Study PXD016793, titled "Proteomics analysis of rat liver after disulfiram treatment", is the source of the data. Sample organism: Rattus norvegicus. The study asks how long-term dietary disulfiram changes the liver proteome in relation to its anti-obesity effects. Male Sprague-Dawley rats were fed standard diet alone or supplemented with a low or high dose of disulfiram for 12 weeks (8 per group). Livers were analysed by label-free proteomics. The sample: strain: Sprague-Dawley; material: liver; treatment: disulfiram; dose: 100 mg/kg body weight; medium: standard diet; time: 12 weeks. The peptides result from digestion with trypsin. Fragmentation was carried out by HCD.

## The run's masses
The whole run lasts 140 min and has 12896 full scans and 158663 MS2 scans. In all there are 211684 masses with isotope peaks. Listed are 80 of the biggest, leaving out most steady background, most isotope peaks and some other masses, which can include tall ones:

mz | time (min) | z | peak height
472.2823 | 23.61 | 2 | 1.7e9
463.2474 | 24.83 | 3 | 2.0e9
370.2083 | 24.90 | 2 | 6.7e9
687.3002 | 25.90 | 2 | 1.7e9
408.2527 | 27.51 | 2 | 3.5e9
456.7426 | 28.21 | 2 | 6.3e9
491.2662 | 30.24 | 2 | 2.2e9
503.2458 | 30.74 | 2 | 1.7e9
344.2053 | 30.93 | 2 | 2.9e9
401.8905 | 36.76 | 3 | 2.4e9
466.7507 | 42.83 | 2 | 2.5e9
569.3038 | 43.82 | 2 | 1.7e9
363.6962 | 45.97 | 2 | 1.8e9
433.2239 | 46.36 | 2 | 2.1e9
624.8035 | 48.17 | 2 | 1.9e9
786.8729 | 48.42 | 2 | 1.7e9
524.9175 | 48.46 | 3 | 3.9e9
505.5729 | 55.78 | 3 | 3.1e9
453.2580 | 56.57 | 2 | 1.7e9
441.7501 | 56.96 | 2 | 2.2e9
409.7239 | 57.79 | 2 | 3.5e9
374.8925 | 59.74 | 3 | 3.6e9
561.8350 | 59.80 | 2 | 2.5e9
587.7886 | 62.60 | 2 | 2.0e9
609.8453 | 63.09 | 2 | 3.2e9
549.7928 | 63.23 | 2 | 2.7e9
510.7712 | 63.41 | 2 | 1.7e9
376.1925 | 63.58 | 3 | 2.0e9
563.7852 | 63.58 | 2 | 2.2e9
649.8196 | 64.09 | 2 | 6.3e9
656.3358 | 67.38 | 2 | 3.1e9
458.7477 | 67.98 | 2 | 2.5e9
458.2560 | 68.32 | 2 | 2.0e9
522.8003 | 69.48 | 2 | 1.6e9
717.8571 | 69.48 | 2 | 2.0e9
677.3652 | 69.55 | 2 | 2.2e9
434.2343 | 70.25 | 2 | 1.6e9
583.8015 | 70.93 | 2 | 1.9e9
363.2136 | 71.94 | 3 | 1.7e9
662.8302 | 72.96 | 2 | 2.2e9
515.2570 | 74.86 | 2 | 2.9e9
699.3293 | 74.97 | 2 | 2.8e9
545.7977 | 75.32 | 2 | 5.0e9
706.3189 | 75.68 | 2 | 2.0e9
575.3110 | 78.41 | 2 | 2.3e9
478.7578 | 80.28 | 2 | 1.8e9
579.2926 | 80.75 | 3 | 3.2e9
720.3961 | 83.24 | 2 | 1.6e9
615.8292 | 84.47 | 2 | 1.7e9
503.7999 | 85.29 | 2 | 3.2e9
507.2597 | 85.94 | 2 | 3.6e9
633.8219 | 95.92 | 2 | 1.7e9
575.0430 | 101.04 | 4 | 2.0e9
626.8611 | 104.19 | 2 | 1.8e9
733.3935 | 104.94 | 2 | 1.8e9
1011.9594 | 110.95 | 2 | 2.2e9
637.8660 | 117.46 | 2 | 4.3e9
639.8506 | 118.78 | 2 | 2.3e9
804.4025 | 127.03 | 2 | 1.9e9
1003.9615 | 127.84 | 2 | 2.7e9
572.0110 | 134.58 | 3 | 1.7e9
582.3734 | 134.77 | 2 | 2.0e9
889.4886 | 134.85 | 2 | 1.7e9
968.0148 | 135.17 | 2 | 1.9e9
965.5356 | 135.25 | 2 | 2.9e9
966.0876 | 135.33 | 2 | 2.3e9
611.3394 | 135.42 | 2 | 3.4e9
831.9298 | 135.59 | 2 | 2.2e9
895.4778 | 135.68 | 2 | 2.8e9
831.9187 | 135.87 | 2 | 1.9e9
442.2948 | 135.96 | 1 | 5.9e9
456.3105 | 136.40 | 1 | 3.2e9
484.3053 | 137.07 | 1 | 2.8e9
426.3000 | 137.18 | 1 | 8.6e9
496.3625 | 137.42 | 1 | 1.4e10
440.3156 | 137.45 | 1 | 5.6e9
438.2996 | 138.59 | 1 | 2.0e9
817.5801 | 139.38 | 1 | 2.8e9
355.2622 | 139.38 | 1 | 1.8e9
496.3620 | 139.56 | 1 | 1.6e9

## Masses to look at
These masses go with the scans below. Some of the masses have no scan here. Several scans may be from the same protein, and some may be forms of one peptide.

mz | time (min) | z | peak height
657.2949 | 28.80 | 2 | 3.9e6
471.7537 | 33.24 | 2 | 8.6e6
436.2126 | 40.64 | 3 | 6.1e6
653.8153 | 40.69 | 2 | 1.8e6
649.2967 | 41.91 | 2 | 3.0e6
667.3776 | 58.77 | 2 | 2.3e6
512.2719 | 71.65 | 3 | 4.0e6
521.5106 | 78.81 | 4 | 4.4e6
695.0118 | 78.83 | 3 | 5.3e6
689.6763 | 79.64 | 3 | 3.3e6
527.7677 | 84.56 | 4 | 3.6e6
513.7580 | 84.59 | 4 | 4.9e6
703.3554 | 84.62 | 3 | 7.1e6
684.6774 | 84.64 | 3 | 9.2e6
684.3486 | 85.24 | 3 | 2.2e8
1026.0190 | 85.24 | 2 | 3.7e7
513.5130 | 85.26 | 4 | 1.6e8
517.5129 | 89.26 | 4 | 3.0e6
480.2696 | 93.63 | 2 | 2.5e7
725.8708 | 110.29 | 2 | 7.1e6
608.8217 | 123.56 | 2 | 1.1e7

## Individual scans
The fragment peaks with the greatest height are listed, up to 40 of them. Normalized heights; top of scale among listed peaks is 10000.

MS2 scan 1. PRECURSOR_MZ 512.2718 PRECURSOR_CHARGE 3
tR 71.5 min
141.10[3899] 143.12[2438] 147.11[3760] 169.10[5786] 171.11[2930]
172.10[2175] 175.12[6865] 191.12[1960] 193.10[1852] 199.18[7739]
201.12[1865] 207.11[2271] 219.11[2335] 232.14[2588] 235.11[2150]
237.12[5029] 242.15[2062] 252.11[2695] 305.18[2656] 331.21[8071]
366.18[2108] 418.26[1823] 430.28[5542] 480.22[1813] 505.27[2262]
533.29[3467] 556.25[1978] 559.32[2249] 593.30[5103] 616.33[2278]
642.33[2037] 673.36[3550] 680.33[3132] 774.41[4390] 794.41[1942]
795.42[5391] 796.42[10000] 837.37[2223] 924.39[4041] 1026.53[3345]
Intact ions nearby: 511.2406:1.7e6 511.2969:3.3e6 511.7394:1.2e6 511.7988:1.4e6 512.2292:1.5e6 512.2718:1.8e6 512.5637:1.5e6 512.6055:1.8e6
Rank 1: IDIHNPATNEVVGR, near certain, 99%
Explained peaks:
175.12	y1
201.12	a2
232.14	y2
331.21	y3
366.18	int. DIH
430.28	y4
480.22	int. DIHN
559.32	y5
593.30	b5
673.36	y6
774.41	y7

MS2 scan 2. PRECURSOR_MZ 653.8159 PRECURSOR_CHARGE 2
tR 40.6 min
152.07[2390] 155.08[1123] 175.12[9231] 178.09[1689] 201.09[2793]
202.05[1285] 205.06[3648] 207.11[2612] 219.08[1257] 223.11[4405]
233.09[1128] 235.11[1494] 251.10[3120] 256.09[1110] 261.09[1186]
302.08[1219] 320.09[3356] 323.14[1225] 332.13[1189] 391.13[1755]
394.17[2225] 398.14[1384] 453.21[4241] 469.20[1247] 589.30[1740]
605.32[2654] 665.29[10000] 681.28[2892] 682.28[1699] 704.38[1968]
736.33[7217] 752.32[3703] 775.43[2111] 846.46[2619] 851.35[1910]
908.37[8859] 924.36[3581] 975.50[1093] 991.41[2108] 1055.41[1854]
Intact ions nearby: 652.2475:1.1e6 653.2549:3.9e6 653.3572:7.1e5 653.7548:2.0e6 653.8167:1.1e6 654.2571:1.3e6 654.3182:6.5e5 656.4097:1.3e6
Rank 1: AEMEAAVAAC(cam)KR, near certain, 99%
Explained peaks:
175.12	y1
201.09	b2
332.13	b3
605.32	y5
704.38	y6
775.43	y7
846.46	y8
975.50	y9
Probably mixed in: YSM(ox)GDAPDYDR (2+), giving b2 251.10, b3 398.14, y3 453.21, y5 665.29, y6 736.33, y7 851.35, y8 908.37, y9 1055.41

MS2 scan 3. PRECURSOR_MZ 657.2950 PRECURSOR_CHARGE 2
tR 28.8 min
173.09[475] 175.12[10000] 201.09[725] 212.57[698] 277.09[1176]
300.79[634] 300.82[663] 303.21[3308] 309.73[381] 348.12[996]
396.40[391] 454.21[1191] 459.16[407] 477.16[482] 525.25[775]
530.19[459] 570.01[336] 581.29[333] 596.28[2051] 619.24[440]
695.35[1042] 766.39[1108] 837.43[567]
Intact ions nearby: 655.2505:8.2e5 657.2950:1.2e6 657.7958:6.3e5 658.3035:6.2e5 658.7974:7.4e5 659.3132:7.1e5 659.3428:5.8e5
Rank 1: AEM(ox)EAAVAAC(triox)KR, very likely, 90%
Explained peaks:
173.09	a2
175.12	y1
201.09	b2
277.09	int. EM(ox)
303.21	y2
348.12	b3
454.21	y3
459.16	b4-H2O
477.16	b4
525.25	y4
530.19	b5-H2O
596.28	y5
619.24	b6
695.35	y6
766.39	y7
837.43	y8

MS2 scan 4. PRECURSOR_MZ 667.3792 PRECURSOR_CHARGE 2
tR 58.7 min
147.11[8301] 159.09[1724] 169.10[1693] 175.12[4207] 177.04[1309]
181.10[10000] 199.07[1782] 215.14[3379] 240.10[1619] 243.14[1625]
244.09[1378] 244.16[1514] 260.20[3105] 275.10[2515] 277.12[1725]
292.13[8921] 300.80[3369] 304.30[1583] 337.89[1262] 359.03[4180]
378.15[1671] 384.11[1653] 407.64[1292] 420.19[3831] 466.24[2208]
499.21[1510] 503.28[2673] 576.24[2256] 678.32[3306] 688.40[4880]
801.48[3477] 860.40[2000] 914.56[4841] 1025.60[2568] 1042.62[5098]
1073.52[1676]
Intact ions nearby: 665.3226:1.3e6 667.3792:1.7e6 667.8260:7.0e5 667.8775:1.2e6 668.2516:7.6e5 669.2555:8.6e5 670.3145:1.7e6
Rank 1: YQQLIK(cam)ENLK, likely, 75%
Explained peaks:
147.11	y1
260.20	y2
275.10	b2-NH3
292.13	b2
420.19	b3
503.28	y4
688.40	y5
801.48	y6
914.56	y7
1025.60	y8-NH3
1042.62	y8

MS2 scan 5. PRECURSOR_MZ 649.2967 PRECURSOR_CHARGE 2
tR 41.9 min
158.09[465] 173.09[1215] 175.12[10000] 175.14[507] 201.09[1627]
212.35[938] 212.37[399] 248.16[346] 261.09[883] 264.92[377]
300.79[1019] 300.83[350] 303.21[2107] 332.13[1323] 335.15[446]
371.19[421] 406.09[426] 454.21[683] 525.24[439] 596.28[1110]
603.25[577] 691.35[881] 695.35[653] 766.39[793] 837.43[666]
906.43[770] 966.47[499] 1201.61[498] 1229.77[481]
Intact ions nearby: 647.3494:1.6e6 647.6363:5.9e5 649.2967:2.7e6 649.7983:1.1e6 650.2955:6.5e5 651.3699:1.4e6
Compared with scan 2, this peptide measures about 9.04 Da lighter. Shared peaks include that scan's b2, b3 and y1. Moved by the same mass: that scan's y5 to 596.28, y6 to 695.35, y7 to 766.39, y8 to 837.43, y9 to 966.47.
Rank 1: AEMEAAVAAC(triox)KR, very likely, 90%
Explained peaks:
158.09	y1-NH3
173.09	a2
175.12	y1
201.09	b2
261.09	int. EM
303.21	y2
332.13	b3
371.19	int. EAAV
454.21	y3
525.24	y4
596.28	y5
603.25	b6
695.35	y6
766.39	y7
837.43	y8
966.47	y9

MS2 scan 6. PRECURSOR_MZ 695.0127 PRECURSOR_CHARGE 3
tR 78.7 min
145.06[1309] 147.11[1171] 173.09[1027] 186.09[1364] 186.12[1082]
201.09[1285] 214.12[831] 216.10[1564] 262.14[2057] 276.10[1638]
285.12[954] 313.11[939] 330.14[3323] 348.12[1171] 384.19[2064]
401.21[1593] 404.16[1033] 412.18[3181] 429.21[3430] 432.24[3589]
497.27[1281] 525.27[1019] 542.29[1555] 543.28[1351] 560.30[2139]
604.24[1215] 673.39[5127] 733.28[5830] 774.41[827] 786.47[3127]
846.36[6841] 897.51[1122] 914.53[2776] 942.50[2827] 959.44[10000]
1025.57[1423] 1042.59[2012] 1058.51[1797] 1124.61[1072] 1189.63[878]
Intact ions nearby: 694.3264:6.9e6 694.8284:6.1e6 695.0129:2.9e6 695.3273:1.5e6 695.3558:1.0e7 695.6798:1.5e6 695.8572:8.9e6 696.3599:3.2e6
Rank 1: SDKW(diox)IDIHNPATNEVVGR, long shot, 35% or GDKELDLC(cam)EKVSLQYTGK, long shot, 5%
Explained peaks for the leading candidate:
542.29	y5-NH3
774.41	y7
942.50	y9

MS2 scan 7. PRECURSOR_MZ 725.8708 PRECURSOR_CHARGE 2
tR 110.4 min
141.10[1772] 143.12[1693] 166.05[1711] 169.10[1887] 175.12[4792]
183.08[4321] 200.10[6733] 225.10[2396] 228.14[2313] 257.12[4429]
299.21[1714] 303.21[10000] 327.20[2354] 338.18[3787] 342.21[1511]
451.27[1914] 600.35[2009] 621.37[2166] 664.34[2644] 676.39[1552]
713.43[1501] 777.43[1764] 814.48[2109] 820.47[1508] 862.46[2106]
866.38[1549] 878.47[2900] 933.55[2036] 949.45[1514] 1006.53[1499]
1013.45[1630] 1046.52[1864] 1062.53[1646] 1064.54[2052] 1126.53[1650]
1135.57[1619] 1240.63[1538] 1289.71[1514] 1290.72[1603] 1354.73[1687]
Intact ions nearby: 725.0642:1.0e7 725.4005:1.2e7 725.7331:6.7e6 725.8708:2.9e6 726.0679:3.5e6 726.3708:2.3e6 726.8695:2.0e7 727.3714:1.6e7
Rank 1: AFPAW(ox)ADTSILSR, toss-up, 40%
Explained peaks:
175.12	y1
676.39	y6
862.46	y8
1046.52	y9-H2O
1064.54	y9
1135.57	y10

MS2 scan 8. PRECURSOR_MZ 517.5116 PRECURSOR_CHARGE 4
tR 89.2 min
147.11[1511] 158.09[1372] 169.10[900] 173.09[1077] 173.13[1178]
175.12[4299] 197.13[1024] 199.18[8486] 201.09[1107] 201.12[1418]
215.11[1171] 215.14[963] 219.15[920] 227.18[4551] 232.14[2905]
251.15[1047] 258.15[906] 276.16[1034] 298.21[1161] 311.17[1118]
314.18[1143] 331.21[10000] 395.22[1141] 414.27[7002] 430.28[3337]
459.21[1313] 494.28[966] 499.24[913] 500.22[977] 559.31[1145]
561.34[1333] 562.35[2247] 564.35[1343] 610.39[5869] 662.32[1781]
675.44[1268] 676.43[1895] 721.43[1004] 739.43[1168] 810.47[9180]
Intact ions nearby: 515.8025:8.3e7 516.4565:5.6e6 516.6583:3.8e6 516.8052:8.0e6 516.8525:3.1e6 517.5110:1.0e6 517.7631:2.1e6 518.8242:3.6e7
Rank 1: SDKW(ox)IDIHNPATNEVVGR, long shot, 15% or SDKWIDIHNP(ox)ATNEVVGR, long shot, 10%
Explained peaks for the leading candidate:
158.09	y1-NH3
175.12	y1
215.11	y2-NH3
232.14	y2
331.21	y3
430.28	y4

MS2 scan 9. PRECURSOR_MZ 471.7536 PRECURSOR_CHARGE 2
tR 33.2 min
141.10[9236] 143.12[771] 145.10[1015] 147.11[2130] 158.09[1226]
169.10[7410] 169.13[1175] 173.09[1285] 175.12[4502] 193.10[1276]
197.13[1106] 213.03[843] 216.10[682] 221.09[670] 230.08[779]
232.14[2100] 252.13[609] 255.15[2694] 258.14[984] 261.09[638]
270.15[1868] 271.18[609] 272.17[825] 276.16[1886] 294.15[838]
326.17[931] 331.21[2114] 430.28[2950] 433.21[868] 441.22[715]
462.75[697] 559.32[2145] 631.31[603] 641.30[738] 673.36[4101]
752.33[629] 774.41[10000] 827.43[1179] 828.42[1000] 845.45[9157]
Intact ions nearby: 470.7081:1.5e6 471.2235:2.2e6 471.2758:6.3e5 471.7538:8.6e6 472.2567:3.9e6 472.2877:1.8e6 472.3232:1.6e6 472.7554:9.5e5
Compared with scan 1, this peptide measures about 592.30 Da lighter. Recurring here: that scan's y1, y2, y3, y4, y5, y6 and y7.
Rank 1: PATNEVVGR, near certain, 99%
Explained peaks:
141.10	a2
145.10	int. AT-CO
158.09	y1-NH3
169.10	b2
173.09	int. AT
175.12	y1
216.10	int. TN
232.14	y2
252.13	b3-H2O
270.15	b3
331.21	y3
430.28	y4
462.75	prec-H2O(2+)
559.32	y5
673.36	y6
774.41	y7
827.43	y8-H2O
828.42	y8-NH3
845.45	y8

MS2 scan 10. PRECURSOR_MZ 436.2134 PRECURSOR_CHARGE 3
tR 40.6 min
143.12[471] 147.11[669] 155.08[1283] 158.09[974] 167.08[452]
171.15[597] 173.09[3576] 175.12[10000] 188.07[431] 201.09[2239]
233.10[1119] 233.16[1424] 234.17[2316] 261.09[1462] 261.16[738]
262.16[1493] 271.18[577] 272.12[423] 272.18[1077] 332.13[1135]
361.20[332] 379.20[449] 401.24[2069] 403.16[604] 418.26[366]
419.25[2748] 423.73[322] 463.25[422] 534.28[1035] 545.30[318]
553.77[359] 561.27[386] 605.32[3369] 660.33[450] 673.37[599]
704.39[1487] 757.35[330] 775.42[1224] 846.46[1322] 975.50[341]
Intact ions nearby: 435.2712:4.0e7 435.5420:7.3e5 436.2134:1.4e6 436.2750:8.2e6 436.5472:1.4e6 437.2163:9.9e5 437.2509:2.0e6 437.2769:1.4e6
Same neutral mass as scan 2, at another charge and at about the same time. Shared peaks include scan 2's b2, b3, y1, y5, y6, y7, y8 and y9.
Rank 1: AEMEAAVAAC(cam)KR, near certain, 99%
Explained peaks:
158.09	y1-NH3
173.09	a2
175.12	y1
201.09	b2
233.10	int. EM-CO
261.09	int. EM
272.12	int. EAA
332.13	b3
403.16	int. MEAA
423.73	y8(2+)
463.25	y3
534.28	y4
553.77	y10(2+)
605.32	y5
704.39	y6
775.42	y7
846.46	y8
975.50	y9

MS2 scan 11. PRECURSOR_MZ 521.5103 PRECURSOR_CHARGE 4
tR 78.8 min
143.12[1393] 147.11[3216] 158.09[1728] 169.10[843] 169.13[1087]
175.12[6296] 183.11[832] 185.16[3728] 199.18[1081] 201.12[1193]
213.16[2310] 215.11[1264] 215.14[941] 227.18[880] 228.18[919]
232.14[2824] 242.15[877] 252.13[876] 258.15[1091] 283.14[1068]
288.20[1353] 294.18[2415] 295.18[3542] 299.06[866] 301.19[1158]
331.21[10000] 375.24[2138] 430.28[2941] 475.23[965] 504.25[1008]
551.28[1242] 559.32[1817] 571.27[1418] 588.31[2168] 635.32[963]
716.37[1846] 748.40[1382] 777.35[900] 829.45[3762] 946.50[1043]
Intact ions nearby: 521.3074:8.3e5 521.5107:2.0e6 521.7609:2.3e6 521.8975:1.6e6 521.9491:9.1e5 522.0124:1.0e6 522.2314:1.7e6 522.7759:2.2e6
Rank 1: SDKW(diox)IDIHNPATNEVVGR, long shot, 35%
Explained peaks:
158.09	y1-NH3
169.10	int. PA
175.12	y1
215.11	y2-NH3
232.14	y2
331.21	y3
430.28	y4
559.32	y5
571.27	b9(2+)
588.31	y11-H2O(2+)
777.35	b6

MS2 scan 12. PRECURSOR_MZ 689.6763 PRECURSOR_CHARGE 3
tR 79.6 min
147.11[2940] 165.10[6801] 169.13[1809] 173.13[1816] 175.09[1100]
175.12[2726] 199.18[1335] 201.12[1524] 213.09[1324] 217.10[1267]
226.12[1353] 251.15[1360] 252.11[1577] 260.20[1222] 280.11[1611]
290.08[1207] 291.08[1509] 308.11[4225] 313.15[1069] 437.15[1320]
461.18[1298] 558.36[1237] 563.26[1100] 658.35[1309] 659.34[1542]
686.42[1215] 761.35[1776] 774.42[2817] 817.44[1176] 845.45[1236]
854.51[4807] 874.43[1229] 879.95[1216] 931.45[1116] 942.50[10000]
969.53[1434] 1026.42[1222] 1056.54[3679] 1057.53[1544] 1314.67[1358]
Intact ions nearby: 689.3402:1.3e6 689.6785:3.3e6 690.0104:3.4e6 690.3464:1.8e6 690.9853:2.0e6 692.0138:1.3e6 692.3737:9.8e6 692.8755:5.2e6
Rank 1: FC(cam)ETTIGC(cam)KDPAQGQLLK at M+1, very likely, 90%
Explained peaks:
147.11	y1
260.20	y2
280.11	a2
308.11	b2
437.15	b3
461.18	int. GC(cam)KD
558.36	y5
686.42	y6
854.51	y8
879.95	y16(2+)
969.53	y9
1314.67	y12

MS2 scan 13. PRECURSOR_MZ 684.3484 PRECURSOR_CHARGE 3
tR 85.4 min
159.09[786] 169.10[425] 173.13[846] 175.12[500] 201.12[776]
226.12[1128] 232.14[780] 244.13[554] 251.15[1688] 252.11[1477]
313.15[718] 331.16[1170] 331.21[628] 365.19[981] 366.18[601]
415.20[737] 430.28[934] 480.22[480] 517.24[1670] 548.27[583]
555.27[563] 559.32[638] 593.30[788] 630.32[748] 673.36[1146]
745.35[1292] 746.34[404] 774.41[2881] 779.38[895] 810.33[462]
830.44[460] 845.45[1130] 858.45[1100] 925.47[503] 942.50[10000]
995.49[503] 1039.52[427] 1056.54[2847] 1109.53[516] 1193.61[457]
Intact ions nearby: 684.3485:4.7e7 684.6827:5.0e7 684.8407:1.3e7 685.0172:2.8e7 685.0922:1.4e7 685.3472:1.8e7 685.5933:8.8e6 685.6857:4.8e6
Compared with scan 1, this peptide measures about 516.23 Da heavier. Recurring here: scan 1's y1, y2, y3, y4, y5, y6 and y7. Moved by the same mass: that scan's b5 to 1109.53 (b9 here).
Rank 1: SDKWIDIHNPATNEVVGR, near certain, 99%
Explained peaks:
159.09	immonium W
169.10	int. PA
175.12	y1
232.14	y2
244.13	int. DK
251.15	int. IH
252.11	int. HN
313.15	b3-H2O
331.16	b3
331.21	y3
365.19	int. IHN
366.18	int. DIH
415.20	int. WID
430.28	y4
480.22	int. DIHN
517.24	b4
555.27	b9(2+)
559.32	y5
630.32	b5
673.36	y6
745.35	b6
774.41	y7
830.44	a7
845.45	y8
858.45	b7
925.47	y9-NH3
942.50	y9
995.49	b8
1039.52	y10-NH3
1056.54	y10
1109.53	b9
1193.61	y11

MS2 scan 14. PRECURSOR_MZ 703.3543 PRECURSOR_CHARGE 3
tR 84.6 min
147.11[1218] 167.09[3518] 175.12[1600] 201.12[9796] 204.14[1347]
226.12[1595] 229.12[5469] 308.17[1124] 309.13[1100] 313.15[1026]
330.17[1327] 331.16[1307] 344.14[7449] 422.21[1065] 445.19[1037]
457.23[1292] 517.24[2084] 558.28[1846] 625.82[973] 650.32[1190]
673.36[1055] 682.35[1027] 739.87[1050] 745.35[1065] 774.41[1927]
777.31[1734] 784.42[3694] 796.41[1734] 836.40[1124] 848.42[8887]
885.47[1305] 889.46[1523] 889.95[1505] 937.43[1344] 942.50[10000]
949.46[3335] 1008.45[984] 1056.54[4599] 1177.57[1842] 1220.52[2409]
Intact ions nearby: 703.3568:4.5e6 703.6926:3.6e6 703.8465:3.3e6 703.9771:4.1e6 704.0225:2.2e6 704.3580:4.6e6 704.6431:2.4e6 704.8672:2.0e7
Against scan 13, this peptide measures about 57.02 Da heavier. Recurring here: that scan's b3, b4, b6, y1, y6, y7, y9 and y10.
Rank 1: SDKWIDIH(cam)NPATNEVVGR, very likely, 90%
Explained peaks:
175.12	y1
313.15	b3-H2O
331.16	b3
422.21	int. IH(cam)N
517.24	b4
625.82	y11(2+)
673.36	y6
682.35	y12(2+)
739.87	y13(2+)
745.35	b6
774.41	y7
796.41	y14(2+)
889.46	y15(2+)
942.50	y9
1056.54	y10

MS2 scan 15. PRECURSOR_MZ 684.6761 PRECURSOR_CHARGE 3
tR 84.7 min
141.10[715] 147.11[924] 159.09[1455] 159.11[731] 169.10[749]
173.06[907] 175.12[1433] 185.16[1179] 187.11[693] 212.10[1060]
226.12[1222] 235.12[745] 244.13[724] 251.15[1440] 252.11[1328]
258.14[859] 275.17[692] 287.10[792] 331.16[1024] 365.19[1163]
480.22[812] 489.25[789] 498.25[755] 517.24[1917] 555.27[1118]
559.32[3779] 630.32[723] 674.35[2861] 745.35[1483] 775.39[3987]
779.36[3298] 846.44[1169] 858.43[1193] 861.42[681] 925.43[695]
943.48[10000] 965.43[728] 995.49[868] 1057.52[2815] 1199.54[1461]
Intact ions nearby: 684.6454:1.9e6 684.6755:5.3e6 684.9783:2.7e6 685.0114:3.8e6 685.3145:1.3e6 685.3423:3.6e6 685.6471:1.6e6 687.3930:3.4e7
Against scan 13, this peptide measures about 0.98 Da heavier. The peaks in common include that scan's b4, b5, b6, b7, b8, b9(2+), y1 and y5. Shifted by that mass: that scan's y6 to 674.35, y7 to 775.39, y8 to 846.44, y9 to 943.48, y10 to 1057.52.
Rank 1: SDKWIDIHNPATN(deam)EVVGR, near certain, 98%
Explained peaks:
141.10	int. PA-CO
159.09	immonium W
169.10	int. PA
175.12	y1
212.10	int. NP
244.13	int. DK
251.15	int. IH
252.11	int. HN
331.16	b3
365.19	int. IHN
480.22	int. DIHN
489.25	b8-H2O(2+)
498.25	b8(2+)
517.24	b4
555.27	b9(2+)
559.32	y5
630.32	b5
674.35	y6
745.35	b6
775.39	y7
846.44	y8
858.43	b7
943.48	y9
995.49	b8
1057.52	y10

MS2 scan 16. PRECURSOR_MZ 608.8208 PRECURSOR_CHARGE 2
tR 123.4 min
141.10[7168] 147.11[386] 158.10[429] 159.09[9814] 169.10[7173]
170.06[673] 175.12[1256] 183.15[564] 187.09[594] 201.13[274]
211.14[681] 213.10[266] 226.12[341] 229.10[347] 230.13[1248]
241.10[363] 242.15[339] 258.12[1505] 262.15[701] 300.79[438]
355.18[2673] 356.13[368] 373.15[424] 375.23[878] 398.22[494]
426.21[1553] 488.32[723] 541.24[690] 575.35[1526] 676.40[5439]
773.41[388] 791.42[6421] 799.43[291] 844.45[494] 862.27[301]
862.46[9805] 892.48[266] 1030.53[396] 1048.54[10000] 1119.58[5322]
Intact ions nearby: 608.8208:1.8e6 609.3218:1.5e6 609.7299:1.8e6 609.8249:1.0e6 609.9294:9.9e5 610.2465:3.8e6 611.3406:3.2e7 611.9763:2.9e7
Rank 1: PAWADTSILSR, near certain, 99%
Explained peaks:
141.10	a2
159.09	immonium W
169.10	b2
175.12	y1
201.13	int. SI
230.13	int. AW-CO
258.12	int. AW
262.15	y2
355.18	b3
373.15	int. WAD
375.23	y3
398.22	a4
426.21	b4
488.32	y4
541.24	b5
575.35	y5
676.40	y6
773.41	y7-H2O
791.42	y7
844.45	y8-H2O
862.46	y8
1030.53	y9-H2O
1048.54	y9
1119.58	y10

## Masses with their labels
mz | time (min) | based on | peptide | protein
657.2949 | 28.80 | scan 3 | AEM(ox)EAAVAAC(triox)KR | Aldh6a1
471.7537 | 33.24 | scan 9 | PATNEVVGR | Aldh6a1
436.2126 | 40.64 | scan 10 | AEMEAAVAAC(cam)KR | Aldh6a1
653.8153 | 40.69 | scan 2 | AEMEAAVAAC(cam)KR | Aldh6a1
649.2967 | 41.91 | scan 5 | AEMEAAVAAC(triox)KR | Aldh6a1
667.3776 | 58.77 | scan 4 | YQQLIK(cam)ENLK (uncertain) | Aldh6a1, if the peptide is right
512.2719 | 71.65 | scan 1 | IDIHNPATNEVVGR | Aldh6a1
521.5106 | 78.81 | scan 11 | SDKW(diox)IDIHNPATNEVVGR (only a guess) | Aldh6a1, if the peptide is right
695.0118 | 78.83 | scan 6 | SDKW(diox)IDIHNPATNEVVGR (only a guess) | Aldh6a1, if the peptide is right
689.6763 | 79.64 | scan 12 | FC(cam)ETTIGC(cam)KDPAQGQLLK at M+1 | Gpd1
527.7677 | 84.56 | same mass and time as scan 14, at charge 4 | SDKWIDIH(cam)NPATNEVVGR | Aldh6a1
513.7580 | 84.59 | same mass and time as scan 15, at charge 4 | SDKWIDIHNPATN(deam)EVVGR | Aldh6a1
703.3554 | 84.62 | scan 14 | SDKWIDIH(cam)NPATNEVVGR | Aldh6a1
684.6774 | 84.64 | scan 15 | SDKWIDIHNPATN(deam)EVVGR | Aldh6a1
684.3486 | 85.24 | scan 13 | SDKWIDIHNPATNEVVGR | Aldh6a1
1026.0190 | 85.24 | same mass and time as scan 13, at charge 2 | SDKWIDIHNPATNEVVGR | Aldh6a1
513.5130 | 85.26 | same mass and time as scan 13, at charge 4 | SDKWIDIHNPATNEVVGR | Aldh6a1
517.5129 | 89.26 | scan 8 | SDKW(ox)IDIHNPATNEVVGR (only a guess) | Aldh6a1, if the peptide is right
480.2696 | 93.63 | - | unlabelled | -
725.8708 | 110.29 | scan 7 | AFPAW(ox)ADTSILSR (only a guess) | Aldh6a1, if the peptide is right
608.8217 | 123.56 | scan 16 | PAWADTSILSR | Aldh6a1

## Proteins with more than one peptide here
- Scans 1, 2, 3, 5, 9, 10, 13, 14, 15 and 16: 5 peptides of Methylmalonate-semialdehyde/malonate-semialdehyde dehydrogenase [acylating], mitochondrial (Aldh6a1, Q02253). These scans cover residues 53-70, 77-88 and 91-101 of its 535 residues. Scans 4, 6, 7, 8 and 11 may belong here too.